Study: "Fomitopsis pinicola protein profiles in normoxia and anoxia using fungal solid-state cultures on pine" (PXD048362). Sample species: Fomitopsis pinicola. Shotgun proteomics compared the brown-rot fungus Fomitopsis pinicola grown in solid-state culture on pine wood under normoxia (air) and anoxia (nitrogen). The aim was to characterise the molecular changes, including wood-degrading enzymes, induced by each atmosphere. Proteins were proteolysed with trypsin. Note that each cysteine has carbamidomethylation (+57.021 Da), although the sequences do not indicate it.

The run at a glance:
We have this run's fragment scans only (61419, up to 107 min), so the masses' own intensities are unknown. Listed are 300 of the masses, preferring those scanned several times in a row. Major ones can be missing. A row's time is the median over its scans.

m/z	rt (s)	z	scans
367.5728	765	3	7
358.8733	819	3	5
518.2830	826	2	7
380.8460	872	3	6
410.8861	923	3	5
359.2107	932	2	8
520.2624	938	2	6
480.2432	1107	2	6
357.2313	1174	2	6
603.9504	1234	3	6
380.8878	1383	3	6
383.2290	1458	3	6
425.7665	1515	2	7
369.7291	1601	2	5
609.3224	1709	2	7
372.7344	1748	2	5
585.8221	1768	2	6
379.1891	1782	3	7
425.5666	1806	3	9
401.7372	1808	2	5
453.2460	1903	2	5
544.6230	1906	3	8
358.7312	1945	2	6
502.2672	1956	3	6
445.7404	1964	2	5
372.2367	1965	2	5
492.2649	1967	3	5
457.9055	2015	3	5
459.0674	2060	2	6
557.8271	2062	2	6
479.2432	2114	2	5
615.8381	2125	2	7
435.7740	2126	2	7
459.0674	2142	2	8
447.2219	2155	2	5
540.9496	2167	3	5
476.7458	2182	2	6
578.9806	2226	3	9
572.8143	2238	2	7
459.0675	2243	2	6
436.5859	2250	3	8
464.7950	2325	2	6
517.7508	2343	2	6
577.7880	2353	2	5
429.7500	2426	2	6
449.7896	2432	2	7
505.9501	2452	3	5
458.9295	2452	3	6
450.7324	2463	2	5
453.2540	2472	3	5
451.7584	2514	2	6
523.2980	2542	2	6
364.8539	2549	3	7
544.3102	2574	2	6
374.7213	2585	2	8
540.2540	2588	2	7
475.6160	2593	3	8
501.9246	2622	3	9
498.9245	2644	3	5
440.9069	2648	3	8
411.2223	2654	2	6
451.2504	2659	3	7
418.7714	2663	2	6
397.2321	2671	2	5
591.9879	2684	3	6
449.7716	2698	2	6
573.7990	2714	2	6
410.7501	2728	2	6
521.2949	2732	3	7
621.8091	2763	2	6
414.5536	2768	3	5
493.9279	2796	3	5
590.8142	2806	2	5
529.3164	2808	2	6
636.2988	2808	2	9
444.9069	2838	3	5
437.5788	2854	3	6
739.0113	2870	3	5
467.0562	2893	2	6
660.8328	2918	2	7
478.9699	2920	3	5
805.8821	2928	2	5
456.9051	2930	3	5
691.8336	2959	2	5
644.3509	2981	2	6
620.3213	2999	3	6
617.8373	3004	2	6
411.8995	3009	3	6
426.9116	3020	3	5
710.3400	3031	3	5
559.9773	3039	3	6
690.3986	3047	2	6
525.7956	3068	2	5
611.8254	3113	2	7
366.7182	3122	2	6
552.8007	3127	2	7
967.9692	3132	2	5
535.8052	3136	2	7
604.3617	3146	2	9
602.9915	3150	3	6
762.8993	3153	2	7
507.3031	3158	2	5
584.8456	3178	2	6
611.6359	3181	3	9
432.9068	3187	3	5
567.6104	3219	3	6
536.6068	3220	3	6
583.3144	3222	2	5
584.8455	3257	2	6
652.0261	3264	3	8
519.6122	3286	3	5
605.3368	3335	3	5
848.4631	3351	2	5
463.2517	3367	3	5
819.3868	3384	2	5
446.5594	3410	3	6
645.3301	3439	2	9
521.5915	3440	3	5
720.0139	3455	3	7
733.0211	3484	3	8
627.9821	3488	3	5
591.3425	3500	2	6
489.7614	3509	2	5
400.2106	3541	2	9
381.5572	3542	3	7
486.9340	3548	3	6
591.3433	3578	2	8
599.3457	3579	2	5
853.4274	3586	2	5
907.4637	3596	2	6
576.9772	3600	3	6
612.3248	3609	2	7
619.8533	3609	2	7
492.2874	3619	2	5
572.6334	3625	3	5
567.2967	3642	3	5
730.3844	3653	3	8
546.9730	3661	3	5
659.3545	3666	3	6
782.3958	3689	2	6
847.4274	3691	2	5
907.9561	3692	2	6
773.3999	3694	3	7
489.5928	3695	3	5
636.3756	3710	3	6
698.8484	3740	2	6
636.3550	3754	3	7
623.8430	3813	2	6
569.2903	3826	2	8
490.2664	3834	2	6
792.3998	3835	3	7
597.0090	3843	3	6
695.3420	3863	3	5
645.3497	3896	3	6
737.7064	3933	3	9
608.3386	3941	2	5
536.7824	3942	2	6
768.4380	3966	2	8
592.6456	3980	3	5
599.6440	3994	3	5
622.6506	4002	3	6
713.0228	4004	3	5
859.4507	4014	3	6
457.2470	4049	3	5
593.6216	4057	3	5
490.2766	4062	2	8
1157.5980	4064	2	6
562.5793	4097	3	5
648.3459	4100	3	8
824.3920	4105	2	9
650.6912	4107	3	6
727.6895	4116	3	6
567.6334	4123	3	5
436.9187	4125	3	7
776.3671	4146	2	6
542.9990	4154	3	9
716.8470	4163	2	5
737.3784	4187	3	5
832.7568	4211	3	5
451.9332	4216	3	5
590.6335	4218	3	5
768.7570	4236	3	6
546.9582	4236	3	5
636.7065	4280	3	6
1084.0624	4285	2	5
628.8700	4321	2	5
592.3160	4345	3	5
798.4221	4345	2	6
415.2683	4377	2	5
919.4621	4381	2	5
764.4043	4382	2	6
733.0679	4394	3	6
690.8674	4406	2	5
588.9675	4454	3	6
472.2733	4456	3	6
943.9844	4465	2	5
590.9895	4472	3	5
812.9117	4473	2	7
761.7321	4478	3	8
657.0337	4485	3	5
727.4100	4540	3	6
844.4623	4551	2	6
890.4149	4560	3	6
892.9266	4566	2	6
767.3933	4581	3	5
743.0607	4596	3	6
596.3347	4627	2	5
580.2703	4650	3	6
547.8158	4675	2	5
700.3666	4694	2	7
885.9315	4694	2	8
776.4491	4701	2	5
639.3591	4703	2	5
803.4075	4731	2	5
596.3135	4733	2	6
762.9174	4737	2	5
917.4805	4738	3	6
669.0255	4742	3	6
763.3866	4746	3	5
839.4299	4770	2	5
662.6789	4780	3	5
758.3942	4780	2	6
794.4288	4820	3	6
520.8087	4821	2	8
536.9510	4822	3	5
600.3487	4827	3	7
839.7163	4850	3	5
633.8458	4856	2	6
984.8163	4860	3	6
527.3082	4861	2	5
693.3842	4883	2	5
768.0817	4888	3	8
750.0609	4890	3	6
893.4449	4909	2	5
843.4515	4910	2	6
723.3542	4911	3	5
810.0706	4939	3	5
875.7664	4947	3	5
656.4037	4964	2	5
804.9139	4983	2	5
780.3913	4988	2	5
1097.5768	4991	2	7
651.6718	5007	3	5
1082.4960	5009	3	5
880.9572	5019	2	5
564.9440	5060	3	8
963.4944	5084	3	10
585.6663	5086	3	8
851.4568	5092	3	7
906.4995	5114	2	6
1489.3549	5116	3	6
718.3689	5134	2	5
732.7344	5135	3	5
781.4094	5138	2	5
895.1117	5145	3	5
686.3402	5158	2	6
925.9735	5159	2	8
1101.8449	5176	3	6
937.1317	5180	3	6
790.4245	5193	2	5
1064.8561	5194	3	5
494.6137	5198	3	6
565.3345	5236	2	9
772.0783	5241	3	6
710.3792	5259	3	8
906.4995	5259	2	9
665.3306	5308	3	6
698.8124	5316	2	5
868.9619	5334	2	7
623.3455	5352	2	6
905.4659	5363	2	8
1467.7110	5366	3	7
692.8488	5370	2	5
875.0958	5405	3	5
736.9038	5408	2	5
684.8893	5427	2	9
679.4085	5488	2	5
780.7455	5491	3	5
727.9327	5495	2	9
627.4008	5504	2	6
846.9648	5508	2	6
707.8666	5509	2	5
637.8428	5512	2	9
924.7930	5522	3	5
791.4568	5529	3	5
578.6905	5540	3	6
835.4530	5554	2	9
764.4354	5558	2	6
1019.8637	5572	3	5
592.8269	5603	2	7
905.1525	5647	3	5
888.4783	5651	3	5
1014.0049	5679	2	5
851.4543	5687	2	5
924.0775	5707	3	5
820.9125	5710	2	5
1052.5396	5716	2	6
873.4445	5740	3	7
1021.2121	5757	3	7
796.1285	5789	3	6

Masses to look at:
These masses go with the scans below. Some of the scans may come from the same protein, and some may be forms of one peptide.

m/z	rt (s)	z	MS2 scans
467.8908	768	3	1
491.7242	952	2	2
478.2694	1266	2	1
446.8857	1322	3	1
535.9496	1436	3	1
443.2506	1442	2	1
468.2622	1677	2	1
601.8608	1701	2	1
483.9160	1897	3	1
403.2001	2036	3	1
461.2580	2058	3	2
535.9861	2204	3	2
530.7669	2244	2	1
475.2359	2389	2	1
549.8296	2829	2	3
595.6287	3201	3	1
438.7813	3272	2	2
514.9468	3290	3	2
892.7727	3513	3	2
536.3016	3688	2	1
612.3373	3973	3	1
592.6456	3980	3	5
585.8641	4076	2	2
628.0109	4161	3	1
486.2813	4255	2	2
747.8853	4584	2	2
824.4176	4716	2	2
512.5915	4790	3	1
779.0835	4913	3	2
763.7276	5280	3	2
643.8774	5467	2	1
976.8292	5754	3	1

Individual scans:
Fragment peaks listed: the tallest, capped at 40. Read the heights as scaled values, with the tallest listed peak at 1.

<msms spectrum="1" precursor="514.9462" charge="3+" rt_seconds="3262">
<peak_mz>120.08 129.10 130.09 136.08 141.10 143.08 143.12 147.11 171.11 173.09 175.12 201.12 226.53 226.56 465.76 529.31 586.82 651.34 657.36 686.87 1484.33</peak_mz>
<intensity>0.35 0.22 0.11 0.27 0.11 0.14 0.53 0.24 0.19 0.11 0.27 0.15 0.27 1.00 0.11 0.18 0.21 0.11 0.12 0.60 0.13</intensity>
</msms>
Annotated peaks:
  175.12 y1
  529.31 y9++
  586.82 y10++
  651.34 y11++
  686.87 y12++
  171.11 b2
  143.12 a2
Best candidate: GIAEDIETGRVNLR - 90%

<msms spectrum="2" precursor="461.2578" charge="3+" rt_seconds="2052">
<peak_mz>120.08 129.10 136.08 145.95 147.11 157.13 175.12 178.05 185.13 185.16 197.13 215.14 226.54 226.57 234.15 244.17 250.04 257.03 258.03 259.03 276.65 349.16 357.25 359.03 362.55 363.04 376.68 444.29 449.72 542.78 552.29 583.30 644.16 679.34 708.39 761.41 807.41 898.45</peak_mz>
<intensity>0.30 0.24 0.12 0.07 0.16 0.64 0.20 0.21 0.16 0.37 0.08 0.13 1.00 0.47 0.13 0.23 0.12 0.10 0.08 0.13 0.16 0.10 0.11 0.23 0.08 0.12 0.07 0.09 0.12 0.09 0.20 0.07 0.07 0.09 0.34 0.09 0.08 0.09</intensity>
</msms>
Annotated peaks:
  147.11 y1
  244.17 y2
  898.45 y7
  449.72 y7++
  542.78 y9++
  185.13 b2
  129.10 y1-H2O
  157.13 a2
  120.08 immonium F
Best candidate: AILSVHQNQFPK - 90%

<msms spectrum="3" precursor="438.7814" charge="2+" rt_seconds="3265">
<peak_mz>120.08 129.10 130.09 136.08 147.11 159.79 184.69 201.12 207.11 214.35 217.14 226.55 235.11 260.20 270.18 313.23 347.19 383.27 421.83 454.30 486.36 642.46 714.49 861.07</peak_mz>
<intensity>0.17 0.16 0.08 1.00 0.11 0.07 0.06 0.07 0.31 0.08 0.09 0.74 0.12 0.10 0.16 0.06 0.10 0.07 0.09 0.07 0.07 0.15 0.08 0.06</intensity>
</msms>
Annotated peaks:
  147.11 y1
  260.20 y2
  486.36 y4
  642.46 y6
  235.11 b2
  129.10 y1-H2O
  130.09 y1-NH3
  207.11 a2
  270.18 int GVL
  383.27 int GVLI
  136.08 immonium Y
Best candidate: YAGVLILK - 75%

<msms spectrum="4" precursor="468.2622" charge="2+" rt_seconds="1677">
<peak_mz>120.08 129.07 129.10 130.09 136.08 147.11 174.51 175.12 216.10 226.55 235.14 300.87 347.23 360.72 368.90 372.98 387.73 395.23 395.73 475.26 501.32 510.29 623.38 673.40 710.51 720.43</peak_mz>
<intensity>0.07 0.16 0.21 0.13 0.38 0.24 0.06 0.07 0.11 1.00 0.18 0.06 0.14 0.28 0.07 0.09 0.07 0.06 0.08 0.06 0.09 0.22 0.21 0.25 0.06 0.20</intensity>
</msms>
Annotated peaks:
  147.11 y1
  347.23 y3
  510.29 y4
  623.38 y5
  720.43 y6
  360.72 y6++
  129.07 b2
  216.10 b3
  129.10 y1-H2O
  130.09 y1-NH3
  395.23 y7-H2O++
  475.26 int PLYT
  136.08 immonium Y
Best candidate: AGSPLYTVK - 99%

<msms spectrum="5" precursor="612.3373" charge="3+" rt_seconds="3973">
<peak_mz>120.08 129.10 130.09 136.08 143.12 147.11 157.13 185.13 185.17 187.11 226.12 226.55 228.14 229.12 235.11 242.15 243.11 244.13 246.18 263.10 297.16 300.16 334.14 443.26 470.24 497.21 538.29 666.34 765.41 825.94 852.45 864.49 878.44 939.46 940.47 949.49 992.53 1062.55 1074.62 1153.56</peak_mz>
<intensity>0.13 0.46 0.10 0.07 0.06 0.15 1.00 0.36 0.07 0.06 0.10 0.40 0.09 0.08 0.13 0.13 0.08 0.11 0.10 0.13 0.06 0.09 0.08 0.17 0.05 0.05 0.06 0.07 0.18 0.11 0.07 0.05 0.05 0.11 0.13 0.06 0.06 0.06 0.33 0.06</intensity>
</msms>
Annotated peaks:
  147.11 y1
  246.18 y2
  538.29 y4
  666.34 y5
  765.41 y6
  864.49 y7
  1074.62 y9
  825.94 y14++
  185.13 b2
  300.16 b3
  129.10 y1-H2O
  130.09 y1-NH3
  157.13 a2
  228.14 int VQ
  229.12 int ID
  235.11 int DF-CO
  244.13 int DK
  263.10 int DF
  334.14 int DFA
  120.08 immonium F
  136.08 immonium Y
Best candidate: AIDFADKPLVVQYEVK - 99%

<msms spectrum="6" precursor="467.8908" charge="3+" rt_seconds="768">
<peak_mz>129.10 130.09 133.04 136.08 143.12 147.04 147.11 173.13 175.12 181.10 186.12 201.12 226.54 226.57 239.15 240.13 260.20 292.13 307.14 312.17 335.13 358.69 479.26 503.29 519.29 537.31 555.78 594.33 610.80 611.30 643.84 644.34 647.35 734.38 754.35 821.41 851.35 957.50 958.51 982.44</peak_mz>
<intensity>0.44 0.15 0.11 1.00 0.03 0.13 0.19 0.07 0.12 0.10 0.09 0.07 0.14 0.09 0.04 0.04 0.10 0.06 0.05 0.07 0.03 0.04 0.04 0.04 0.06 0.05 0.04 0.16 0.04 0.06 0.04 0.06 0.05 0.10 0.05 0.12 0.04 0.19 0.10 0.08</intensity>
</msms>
Annotated peaks:
  147.11 y1
  260.20 y2
  537.31 y5
  594.33 y6
  754.35 y7
  982.44 y10
  555.78 y11++
  292.13 b2
  129.10 y1-H2O
  130.09 y1-NH3
  611.30 y12-NH3++
  186.12 int KG
  335.13 int GGGY
  133.04 immonium C(cam)
  136.08 immonium Y
Best candidate: YQKGGNCGGGYIK - 99%

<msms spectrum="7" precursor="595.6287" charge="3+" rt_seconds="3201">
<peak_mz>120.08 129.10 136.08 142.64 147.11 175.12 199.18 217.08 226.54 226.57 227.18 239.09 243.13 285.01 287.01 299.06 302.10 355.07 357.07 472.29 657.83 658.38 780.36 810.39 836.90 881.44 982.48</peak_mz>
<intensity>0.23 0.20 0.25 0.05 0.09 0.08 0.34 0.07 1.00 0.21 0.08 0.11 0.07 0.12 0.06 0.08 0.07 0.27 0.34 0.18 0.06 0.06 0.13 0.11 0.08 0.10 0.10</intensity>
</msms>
Annotated peaks:
  147.11 y1
  810.39 y7
  881.44 y8
  982.48 y9
  657.83 y12++
  227.18 b2
  129.10 y1-H2O
  199.18 a2
  302.10 int EDG
  120.08 immonium F
Best candidate: LLEDGFQTAGKEFSDK - 90%

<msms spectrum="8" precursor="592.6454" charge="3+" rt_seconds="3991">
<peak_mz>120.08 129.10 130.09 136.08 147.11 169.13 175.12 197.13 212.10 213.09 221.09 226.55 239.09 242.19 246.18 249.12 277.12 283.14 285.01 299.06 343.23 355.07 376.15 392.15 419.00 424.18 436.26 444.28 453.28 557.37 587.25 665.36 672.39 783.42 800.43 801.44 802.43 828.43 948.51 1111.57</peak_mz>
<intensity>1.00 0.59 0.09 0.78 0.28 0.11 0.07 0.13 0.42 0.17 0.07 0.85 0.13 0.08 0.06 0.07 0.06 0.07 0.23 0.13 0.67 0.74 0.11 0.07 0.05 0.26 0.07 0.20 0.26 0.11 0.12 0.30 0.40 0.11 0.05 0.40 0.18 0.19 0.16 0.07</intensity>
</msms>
Annotated peaks:
  147.11 y1
  246.18 y2
  343.23 y3
  444.28 y4
  557.37 y5
  672.39 y6
  801.44 y7
  948.51 y8
  1111.57 y9
  242.19 b2
  453.28 b4
  665.36 b6
  828.43 b7
  129.10 y1-H2O
  130.09 y1-NH3
  783.42 y7-H2O
  436.26 b4-NH3
  800.43 a7
  169.13 int PV-CO
  197.13 int PV
  212.10 int PN
  213.09 int PD
  249.12 int FE-CO
  277.12 int FE
  376.15 int PDY
  392.15 int FED
  424.18 int PNPD
  587.25 int PNPDY
  120.08 immonium F
  136.08 immonium Y
Best candidate: KIPNPDYFEDLTPVK - 99%

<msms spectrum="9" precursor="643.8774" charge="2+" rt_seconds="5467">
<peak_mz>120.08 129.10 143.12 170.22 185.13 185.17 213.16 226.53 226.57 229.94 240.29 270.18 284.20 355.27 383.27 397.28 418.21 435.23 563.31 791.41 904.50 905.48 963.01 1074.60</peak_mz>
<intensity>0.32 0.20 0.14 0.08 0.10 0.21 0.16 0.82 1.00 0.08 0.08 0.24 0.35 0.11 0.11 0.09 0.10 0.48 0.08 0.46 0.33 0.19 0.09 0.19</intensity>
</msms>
Annotated peaks:
  435.23 y3
  791.41 y7
  904.50 y8
  1074.60 y10
  213.16 b2
  270.18 b3
  383.27 b4
  418.21 y3-NH3
  185.17 a2
  355.27 a4
  284.20 int LGI
  397.28 int LGIL
Best candidate: VLGILGALDPYR - 90%

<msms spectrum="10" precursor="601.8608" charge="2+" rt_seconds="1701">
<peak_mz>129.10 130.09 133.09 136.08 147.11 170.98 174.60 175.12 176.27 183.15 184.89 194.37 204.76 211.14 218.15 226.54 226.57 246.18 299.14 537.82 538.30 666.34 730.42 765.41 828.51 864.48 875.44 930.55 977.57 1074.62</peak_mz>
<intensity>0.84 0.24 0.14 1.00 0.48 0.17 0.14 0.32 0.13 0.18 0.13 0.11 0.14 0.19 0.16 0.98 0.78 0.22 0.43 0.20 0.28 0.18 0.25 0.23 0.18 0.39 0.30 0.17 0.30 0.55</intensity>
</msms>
Compared with scan 5, this peptide measures about 632.28 Da lighter. Recurring here: scan 5's y1, y2, y5, y6, y7 and y9.
Annotated peaks:
  147.11 y1
  246.18 y2
  666.34 y5
  765.41 y6
  864.48 y7
  977.57 y8
  1074.62 y9
  129.10 y1-H2O
  130.09 y1-NH3
  183.15 int PL-CO
  211.14 int PL
  136.08 immonium Y
Best candidate: KPLVVQYEVK - 99%

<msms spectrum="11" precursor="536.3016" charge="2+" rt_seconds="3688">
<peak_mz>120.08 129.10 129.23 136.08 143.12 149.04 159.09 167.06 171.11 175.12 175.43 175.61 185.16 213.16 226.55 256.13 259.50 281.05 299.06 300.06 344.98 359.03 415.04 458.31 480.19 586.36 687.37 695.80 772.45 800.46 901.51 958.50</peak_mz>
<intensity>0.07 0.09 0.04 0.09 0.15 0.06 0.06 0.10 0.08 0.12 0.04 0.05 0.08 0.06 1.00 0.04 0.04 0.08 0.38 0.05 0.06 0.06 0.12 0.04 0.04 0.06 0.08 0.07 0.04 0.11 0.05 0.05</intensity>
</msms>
Annotated peaks:
  175.12 y1
  458.31 y4
  586.36 y5
  772.45 y6
  901.51 y7
  958.50 y8
  171.11 b2
  143.12 a2
  159.09 immonium W
Best candidate: LGEWQVALR - 99%

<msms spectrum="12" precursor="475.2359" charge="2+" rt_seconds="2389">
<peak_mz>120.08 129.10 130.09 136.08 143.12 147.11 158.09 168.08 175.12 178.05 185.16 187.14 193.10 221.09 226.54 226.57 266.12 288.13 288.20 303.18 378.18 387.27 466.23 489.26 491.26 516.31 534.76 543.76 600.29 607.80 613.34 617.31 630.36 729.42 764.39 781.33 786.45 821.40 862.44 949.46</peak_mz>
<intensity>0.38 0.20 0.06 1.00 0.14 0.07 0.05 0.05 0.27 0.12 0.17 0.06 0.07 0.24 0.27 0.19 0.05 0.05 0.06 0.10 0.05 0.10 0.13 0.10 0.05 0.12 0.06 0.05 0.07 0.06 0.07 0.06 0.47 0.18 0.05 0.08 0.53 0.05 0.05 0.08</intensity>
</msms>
Annotated peaks:
  175.12 y1
  303.18 y3
  489.26 y4
  617.31 y5
  764.39 y6
  821.40 y7
  600.29 y5-NH3
  168.08 b2-H2O
  158.09 a2
  466.23 precursor-H2O++
  949.46 precursor
  120.08 immonium F
Best candidate: QGFQWGAR - 99%
Likely co-fragmented peptide: YGVNEVLR, 2+, precursor 475.26. Ions: b2 221.09, y2 288.20, y3 387.27, y4 516.31, y5 630.36, y6 729.42, y7 786.45

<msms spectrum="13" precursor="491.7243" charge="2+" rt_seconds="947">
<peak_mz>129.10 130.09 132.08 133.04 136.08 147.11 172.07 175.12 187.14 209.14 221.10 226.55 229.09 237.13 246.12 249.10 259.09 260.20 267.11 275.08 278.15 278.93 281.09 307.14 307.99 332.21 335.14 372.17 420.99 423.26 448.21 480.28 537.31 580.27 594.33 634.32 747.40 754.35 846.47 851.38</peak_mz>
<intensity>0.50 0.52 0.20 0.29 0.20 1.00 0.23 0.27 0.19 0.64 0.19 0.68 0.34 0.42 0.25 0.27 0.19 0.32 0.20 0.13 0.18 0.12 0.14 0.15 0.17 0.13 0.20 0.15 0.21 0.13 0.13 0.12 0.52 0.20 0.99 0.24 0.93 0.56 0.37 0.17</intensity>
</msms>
Relative to scan 6, the neutral mass is about 419.22 Da lighter. Recurring here: that scan's y1, y2, y5, y6 and y7.
Annotated peaks:
  147.11 y1
  260.20 y2
  423.26 y3
  480.28 y4
  537.31 y5
  594.33 y6
  754.35 y7
  229.09 b3
  129.10 y1-H2O
  130.09 y1-NH3
  851.38 y8-NH3
  172.07 int GGG
  275.08 int CGG
  335.14 int GGGY
  133.04 immonium C(cam)
  136.08 immonium Y
Best candidate: GGNCGGGYIK - 99%
Likely co-fragmented peptide: HVLSVGSER, 2+, precursor 492.27. Ions: y1 175.12, b2 237.13, y4 448.21, y6 634.32, y7 747.40, y8 846.47

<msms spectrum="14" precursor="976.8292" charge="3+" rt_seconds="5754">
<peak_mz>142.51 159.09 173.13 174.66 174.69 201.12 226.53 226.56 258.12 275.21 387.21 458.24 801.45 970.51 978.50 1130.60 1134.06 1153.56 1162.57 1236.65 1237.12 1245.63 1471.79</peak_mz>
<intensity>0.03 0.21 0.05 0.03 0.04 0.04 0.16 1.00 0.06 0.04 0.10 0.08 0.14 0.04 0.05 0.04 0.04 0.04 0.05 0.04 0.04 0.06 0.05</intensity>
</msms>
Annotated peaks:
  275.21 y2
  801.45 y7
  1130.60 y10
  1245.63 y11
  1471.79 y13
  970.51 y18++
  1134.06 y21++
  1162.57 y22++
  201.12 b2
  387.21 b3
  458.24 b4
  1153.56 y22-H2O++
  173.13 a2
  258.12 int WA
  159.09 immonium W
Best candidate: SIWAFGPDDSGPNILLDDTLPSQVDKK - 90%

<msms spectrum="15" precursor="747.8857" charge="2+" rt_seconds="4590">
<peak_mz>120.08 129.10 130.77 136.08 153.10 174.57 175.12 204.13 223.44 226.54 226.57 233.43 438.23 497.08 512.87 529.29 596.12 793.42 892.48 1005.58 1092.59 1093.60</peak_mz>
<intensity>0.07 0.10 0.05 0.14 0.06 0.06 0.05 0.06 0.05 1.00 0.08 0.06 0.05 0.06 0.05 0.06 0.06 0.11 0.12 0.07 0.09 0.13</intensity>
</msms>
Annotated peaks:
  204.13 y2
  438.23 y4
  793.42 y7
  892.48 y8
  1005.58 y9
  1092.59 y10
  129.10 y1-H2O
  120.08 immonium F
Best candidate: SSPMSLVLQNSFGK - 90%

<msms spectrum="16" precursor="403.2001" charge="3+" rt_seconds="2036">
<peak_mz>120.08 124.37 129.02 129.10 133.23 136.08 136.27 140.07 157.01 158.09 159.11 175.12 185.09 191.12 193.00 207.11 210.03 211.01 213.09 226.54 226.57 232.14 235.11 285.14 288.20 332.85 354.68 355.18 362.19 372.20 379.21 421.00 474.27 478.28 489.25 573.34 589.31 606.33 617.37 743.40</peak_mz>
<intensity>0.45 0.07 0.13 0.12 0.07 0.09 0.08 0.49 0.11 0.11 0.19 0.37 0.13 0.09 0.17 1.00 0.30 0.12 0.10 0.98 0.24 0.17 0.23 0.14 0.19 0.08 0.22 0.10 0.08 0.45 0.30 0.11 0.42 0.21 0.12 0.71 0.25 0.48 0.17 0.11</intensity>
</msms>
Annotated peaks:
  175.12 y1
  232.14 y2
  379.21 y3
  478.28 y4
  606.33 y5
  743.40 y6
  372.20 y6++
  489.25 y8++
  158.09 y1-NH3
  362.19 y3-NH3
  589.31 y5-NH3
  213.09 b2-H2O
  120.08 immonium F
Best candidate: ETSFHQVFGR - 99%

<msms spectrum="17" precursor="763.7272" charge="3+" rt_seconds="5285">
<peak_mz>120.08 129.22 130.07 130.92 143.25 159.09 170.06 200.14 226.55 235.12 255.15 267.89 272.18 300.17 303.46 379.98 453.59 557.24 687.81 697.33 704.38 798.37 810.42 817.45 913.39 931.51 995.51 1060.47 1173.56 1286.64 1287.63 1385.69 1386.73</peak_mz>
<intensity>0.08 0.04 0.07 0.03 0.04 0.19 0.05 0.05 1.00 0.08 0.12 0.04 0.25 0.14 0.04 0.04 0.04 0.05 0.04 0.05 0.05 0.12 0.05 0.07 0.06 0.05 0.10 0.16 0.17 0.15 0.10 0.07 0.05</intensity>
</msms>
Annotated peaks:
  697.33 y6
  798.37 y7
  913.39 y8
  1060.47 y9
  1173.56 y10
  1286.64 y11
  1385.69 y12
  810.42 y14++
  995.51 y18++
  300.17 b2
  272.18 a2
  235.12 int PH
  120.08 immonium F
  159.09 immonium W
Best candidate: WLIEGAPHVLLFDTGSQYSR - 90%

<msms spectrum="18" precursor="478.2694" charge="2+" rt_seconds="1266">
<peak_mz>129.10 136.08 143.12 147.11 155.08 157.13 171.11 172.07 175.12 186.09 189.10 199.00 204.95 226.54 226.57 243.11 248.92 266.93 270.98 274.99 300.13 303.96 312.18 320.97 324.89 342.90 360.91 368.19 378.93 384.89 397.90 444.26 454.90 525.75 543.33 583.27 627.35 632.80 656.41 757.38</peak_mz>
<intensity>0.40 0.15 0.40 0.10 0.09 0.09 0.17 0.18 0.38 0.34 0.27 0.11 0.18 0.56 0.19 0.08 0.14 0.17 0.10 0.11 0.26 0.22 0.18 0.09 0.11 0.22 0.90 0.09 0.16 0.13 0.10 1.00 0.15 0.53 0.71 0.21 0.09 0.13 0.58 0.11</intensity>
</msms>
Annotated peaks:
  175.12 y1
  444.26 y4
  543.33 y5
  656.41 y6
  172.07 b3
  300.13 b4
  243.11 int GGQ
Best candidate: GGGQIVPTAR - 99%

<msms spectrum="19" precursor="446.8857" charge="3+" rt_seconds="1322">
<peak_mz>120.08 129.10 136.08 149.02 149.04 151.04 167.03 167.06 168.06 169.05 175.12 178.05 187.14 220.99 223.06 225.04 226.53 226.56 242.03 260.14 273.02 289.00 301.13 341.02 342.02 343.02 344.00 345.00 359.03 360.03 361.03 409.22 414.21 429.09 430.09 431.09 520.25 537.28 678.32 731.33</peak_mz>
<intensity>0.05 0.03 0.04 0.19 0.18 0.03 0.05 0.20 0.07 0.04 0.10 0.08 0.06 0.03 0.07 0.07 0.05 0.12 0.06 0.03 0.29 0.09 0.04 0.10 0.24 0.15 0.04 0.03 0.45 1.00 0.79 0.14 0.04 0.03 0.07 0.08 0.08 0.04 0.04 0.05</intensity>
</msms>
Annotated peaks:
  175.12 y1
  409.22 y3
  537.28 y4
  414.21 b3
  731.33 b6
  520.25 y4-NH3
  260.14 y4-H2O++
  120.08 immonium F
  136.08 immonium Y
Best candidate: LYHTTDAQSFR - 90%

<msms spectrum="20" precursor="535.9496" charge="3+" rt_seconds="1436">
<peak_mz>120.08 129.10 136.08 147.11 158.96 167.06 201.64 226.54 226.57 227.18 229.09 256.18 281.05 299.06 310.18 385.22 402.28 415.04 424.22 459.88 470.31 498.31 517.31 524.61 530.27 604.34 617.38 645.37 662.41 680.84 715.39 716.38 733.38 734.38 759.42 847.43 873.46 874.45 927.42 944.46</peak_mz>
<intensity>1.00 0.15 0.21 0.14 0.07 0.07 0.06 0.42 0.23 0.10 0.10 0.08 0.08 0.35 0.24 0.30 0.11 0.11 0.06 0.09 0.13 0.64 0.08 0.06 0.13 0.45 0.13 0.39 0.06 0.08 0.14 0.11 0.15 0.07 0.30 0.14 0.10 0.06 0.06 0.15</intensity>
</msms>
Annotated peaks:
  147.11 y1
  402.28 y3
  201.64 y3++
  517.31 y4
  604.34 y5
  733.38 y6
  847.43 y7
  424.22 y7++
  256.18 b2
  385.22 b3
  498.31 b4
  645.37 b5
  759.42 b6
  873.46 b7
  680.84 b11++
  129.10 y1-H2O
  120.08 b2-NH3++
  470.31 a4
  617.38 a5
  530.27 precursor-NH3+++
  229.09 int NN
Best candidate: RVELFNNESDRVK - 99%

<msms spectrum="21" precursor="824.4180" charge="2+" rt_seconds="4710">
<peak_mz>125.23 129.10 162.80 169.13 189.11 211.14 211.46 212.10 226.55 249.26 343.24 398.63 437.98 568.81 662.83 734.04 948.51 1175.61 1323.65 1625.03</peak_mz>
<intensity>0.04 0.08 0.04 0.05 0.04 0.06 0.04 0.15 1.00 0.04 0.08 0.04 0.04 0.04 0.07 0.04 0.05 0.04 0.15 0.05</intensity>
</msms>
Annotated peaks:
  343.24 y3
  948.51 y8
  1323.65 y11
  211.14 b2
  129.10 y1-H2O
Best candidate: IPNPDYFEDLTPVK - 90%

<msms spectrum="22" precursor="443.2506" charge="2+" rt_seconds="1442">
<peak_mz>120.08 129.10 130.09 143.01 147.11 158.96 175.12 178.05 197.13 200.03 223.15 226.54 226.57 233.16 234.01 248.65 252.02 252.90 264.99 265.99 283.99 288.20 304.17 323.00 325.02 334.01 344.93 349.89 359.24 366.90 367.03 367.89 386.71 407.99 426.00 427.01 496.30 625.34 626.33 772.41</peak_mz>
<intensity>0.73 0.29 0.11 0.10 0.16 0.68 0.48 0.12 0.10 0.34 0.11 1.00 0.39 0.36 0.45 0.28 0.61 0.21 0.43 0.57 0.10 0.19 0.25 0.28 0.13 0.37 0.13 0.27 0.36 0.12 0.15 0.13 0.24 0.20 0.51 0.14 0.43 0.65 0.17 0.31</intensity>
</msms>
Annotated peaks:
  175.12 y1
  288.20 y2
  359.24 y3
  496.30 y4
  248.65 y4++
  625.34 y5
  772.41 y6
  386.71 y6++
  304.17 y5-H2O++
  233.16 a2
  120.08 immonium F
Best candidate: LFEHAIR - 98%

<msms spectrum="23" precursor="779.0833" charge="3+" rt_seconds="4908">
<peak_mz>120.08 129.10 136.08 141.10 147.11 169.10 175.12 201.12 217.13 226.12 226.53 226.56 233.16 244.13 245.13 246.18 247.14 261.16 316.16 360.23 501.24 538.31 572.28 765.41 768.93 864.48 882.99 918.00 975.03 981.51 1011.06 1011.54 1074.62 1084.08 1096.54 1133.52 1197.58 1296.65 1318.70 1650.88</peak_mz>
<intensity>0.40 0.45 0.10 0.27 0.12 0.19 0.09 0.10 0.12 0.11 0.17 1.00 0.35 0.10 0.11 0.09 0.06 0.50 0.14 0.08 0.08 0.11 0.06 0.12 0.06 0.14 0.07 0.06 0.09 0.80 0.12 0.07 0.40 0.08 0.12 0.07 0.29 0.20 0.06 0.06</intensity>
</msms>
Against scan 5, this peptide measures about 500.24 Da heavier. The peaks in common include that scan's y1, y2, y6, y7 and y9.
Annotated peaks:
  147.11 y1
  246.18 y2
  765.41 y6
  864.48 y7
  1074.62 y9
  1650.88 y14
  918.00 y16++
  975.03 y17++
  1084.08 y19++
  169.10 b2
  316.16 b3
  501.24 b5
  572.28 b6
  1133.52 b11
  129.10 y1-H2O
  141.10 a2
  120.08 immonium F
  136.08 immonium Y
Best candidate: APFANAIDFADKPLVVQYEVK - 99%

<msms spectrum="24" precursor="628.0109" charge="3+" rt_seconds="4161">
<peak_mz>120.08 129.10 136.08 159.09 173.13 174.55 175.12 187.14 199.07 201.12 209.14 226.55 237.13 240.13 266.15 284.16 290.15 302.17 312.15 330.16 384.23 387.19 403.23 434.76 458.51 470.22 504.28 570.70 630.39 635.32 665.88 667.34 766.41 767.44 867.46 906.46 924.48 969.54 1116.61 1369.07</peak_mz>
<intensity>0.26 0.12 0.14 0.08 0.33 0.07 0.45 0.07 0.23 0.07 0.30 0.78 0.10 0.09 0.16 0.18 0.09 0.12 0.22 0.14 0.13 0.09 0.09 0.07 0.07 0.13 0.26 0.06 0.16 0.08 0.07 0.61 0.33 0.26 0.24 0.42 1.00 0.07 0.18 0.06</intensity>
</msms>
Annotated peaks:
  175.12 y1
  630.39 y6
  767.44 y7
  384.23 y7++
  434.76 y8++
  969.54 y9
  1116.61 y10
  665.88 y12++
  237.13 b2
  766.41 b7
  635.32 b6-H2O
  209.14 a2
  284.16 int VTT-H2O
  302.17 int VTT
  120.08 immonium F
Best candidate: HVDVTTIFTTHATLLGR - 99%

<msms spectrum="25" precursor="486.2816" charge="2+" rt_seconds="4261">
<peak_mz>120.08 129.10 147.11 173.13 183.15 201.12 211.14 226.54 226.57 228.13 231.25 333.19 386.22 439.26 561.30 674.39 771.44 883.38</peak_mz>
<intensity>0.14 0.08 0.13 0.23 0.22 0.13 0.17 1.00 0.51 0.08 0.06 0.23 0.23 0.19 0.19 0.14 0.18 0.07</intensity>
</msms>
Annotated peaks:
  147.11 y1
  333.19 y2
  561.30 y4
  674.39 y5
  771.44 y6
  386.22 y6++
  201.12 b2
  129.10 y1-H2O
  173.13 a2
  439.26 int PLLD
Best candidate: LSPLLDWK - 99%

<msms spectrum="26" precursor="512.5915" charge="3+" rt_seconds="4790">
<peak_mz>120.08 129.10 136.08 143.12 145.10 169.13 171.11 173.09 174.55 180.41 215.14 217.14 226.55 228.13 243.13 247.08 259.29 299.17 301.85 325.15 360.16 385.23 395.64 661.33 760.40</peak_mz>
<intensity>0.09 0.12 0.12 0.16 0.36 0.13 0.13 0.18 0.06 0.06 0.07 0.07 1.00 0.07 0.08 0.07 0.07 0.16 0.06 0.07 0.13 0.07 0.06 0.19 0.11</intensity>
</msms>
Annotated peaks:
  385.23 y3
  661.33 y5
  760.40 y6
  173.09 b2
  129.10 y1-H2O
  145.10 a2
  360.16 int LMD
  120.08 immonium F
Best candidate: TALMDMLVFETHK - 90%

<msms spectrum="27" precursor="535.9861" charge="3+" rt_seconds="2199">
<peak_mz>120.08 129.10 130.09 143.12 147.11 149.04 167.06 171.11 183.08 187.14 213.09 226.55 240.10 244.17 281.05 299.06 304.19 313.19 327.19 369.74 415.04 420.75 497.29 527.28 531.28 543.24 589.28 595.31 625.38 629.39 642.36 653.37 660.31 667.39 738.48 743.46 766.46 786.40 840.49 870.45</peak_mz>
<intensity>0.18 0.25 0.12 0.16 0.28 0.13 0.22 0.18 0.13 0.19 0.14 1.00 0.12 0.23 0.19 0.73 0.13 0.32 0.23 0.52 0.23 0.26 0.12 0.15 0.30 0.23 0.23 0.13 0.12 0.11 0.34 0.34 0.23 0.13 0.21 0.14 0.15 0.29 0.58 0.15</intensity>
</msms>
Annotated peaks:
  147.11 y1
  629.39 y6
  840.49 y8
  420.75 y8++
  497.29 b4
  653.37 b6
  327.19 b6++
  766.46 b7
  129.10 y1-H2O
  130.09 y1-NH3
  625.38 a6
Best candidate: RKPDGVLPNGLNVVK - 90%

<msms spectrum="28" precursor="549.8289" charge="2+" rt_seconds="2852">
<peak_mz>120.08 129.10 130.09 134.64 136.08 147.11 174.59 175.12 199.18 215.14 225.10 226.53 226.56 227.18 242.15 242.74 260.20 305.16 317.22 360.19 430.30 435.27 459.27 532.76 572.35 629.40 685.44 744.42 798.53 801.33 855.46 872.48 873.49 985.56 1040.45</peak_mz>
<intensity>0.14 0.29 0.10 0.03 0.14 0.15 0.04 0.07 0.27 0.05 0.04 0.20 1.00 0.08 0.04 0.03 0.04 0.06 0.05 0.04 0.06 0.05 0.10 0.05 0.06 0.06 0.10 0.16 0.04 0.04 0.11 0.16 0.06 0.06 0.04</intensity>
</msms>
Annotated peaks:
  147.11 y1
  260.20 y2
  317.22 y3
  430.30 y4
  629.40 y6
  744.42 y7
  872.48 y8
  985.56 y9
  227.18 b2
  129.10 y1-H2O
  130.09 y1-NH3
  855.46 y8-NH3
  199.18 a2
Best candidate: ILQDAQLGLK - 99%

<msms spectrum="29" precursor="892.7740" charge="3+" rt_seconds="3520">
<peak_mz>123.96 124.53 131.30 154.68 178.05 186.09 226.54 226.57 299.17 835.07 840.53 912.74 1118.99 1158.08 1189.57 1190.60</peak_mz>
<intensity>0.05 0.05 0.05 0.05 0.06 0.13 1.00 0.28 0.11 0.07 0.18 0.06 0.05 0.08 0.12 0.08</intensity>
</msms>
Annotated peaks:
  840.53 y7
  1189.57 y21++
  186.09 b2
  299.17 b3
Best candidate: NALPPVTTHNM(ox)ADDNNDPILTQIR - 60%

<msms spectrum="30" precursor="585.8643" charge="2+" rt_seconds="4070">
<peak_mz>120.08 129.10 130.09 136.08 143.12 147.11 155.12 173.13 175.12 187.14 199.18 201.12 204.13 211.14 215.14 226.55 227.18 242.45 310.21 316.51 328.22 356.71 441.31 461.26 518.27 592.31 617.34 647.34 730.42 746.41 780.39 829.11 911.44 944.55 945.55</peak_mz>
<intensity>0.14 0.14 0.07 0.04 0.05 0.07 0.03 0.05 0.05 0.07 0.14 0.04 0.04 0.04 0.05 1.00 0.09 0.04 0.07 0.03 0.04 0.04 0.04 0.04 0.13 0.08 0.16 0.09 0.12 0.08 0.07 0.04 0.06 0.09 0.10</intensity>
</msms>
Annotated peaks:
  175.12 y1
  518.27 y5
  617.34 y6
  730.42 y7
  944.55 y9
  227.18 b2
  328.22 b3
  441.31 b4
  356.71 y7-H2O++
  310.21 b3-H2O
  199.18 a2
Best candidate: LLTLLVGATNR - 99%

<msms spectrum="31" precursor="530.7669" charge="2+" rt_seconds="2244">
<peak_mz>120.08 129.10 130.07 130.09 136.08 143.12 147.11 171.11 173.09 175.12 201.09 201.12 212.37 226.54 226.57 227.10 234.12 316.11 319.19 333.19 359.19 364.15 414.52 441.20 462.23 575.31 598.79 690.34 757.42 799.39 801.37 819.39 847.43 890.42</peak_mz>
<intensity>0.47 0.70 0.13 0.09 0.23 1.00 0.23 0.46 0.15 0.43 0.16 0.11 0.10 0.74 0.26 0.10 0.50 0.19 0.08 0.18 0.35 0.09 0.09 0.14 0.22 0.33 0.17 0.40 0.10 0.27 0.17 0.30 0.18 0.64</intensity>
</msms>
Annotated peaks:
  175.12 y1
  333.19 y3
  462.23 y4
  575.31 y5
  690.34 y6
  819.39 y7
  890.42 y8
  171.11 b2
  801.37 y7-H2O
  143.12 a2
  173.09 int AE-CO
  201.09 int AE
  316.11 int AED
Best candidate: GIAEDIETGR - 99%

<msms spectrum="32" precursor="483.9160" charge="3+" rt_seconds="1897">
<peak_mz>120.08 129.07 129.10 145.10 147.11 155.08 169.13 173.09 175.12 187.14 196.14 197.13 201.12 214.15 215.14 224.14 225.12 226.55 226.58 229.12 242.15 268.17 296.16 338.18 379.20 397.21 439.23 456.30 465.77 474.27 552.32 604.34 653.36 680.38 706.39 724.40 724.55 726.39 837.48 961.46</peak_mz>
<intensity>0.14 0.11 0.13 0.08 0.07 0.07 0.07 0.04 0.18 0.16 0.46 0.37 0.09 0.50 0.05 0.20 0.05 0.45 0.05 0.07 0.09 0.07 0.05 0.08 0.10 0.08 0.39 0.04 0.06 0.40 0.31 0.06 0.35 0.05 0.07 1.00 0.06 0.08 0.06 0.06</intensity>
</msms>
Compared with scan 20, this peptide measures about 156.10 Da lighter. Shared peaks include that scan's y1 and y5. Shifted by that mass: that scan's b3 to 229.12 (b2 here).
Annotated peaks:
  147.11 y1
  604.34 y5
  961.46 y8
  229.12 b2
  129.10 y1-H2O
  201.12 a2
  120.08 immonium F
Best candidate: VELFNNESDRVK - 65%
Likely co-fragmented peptide: QIATITYR, 2+, precursor 483.27. Ions: y1 175.12, b2 242.15, y2 338.18, y3 439.23, y4 552.32, y5 653.36, y6 724.40, y7 837.48

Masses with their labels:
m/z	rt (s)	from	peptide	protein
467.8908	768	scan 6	YQKGGNCGGGYIK	Calnexin (S8FQB4)
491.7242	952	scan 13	GGNCGGGYIK	Calnexin (S8FQB4)
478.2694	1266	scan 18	GGGQIVPTAR	Calnexin (S8FQB4)
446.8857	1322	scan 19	LYHTTDAQSFR	Calnexin (S8FQB4)
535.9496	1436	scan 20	RVELFNNESDRVK	Glycogen [starch] synthase (S8E491)
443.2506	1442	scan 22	LFEHAIR	Glycogen [starch] synthase (S8E491)
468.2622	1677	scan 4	AGSPLYTVK	Calnexin (S8FQB4)
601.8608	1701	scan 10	KPLVVQYEVK	Calnexin (S8FQB4)
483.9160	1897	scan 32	VELFNNESDRVK (uncertain)	Glycogen [starch] synthase (S8E491), if the peptide is right
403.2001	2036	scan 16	ETSFHQVFGR	Serine/threonine-protein kinase TOR (S8E905)
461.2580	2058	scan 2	AILSVHQNQFPK	Serine/threonine-protein kinase TOR (S8E905)
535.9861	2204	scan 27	RKPDGVLPNGLNVVK	Glycogen [starch] synthase (S8E491)
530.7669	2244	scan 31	GIAEDIETGR	Calnexin (S8FQB4)
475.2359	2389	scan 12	QGFQWGAR	Calnexin (S8FQB4)
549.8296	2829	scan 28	ILQDAQLGLK	Serine/threonine-protein kinase TOR (S8E905)
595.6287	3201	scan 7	LLEDGFQTAGKEFSDK	Calnexin (S8FQB4)
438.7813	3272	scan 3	YAGVLILK (uncertain)	Serine/threonine-protein kinase TOR (S8E905), if the peptide is right
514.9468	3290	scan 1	GIAEDIETGRVNLR	Calnexin (S8FQB4)
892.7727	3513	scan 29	NALPPVTTHNM(ox)ADDNNDPILTQIR (uncertain)	Glycogen [starch] synthase (S8E491), if the peptide is right
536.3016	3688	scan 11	LGEWQVALR	Serine/threonine-protein kinase TOR (S8E905)
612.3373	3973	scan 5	AIDFADKPLVVQYEVK	Calnexin (S8FQB4)
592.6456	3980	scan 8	KIPNPDYFEDLTPVK	Calnexin (S8FQB4)
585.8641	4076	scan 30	LLTLLVGATNR	Serine/threonine-protein kinase TOR (S8E905)
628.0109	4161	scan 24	HVDVTTIFTTHATLLGR	Glycogen [starch] synthase (S8E491)
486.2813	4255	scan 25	LSPLLDWK	Glycogen [starch] synthase (S8E491)
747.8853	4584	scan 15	SSPMSLVLQNSFGK	Calnexin (S8FQB4)
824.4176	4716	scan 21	IPNPDYFEDLTPVK	Calnexin (S8FQB4)
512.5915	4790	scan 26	TALMDMLVFETHK	Calnexin (S8FQB4)
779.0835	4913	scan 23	APFANAIDFADKPLVVQYEVK	Calnexin (S8FQB4)
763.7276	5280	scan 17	WLIEGAPHVLLFDTGSQYSR	Glycogen [starch] synthase (S8E491)
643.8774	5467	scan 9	VLGILGALDPYR	Serine/threonine-protein kinase TOR (S8E905)
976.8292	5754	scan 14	SIWAFGPDDSGPNILLDDTLPSQVDKK	Calnexin (S8FQB4)

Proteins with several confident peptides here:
- Scans 1, 4, 5, 6, 7, 8, 10, 12, 13, 14, 15, 18, 19, 21, 23, 26 and 31: 17 peptides of Calnexin (FOMPIDRAFT_1040529, S8FQB4, Fomitopsis schrenkii). These scans cover residues 158-170, 197-210, 495-505, 709-722, 745-771, 782-789, 818-827, 878-886, 1079-1128 and 1343-1357 of its 1528 residues.
- Scans 2, 9, 11, 16, 28 and 30: 6 peptides of Serine/threonine-protein kinase TOR (FOMPIDRAFT_1030078, S8E905, Fomitopsis schrenkii). These scans cover residues 231-240, 665-675, 791-802, 1426-1437, 1640-1648 and 1897-1906 of its 2366 residues. Scan 3 may belong here too.
- Scans 17, 20, 22, 24, 25 and 27: 6 peptides of Glycogen [starch] synthase (FOMPIDRAFT_1024034, S8E491, Fomitopsis schrenkii). These scans cover residues 90-109, 178-194, 255-269, 387-393, 450-462 and 580-587 of its 736 residues. Scans 29 and 32 may belong here too.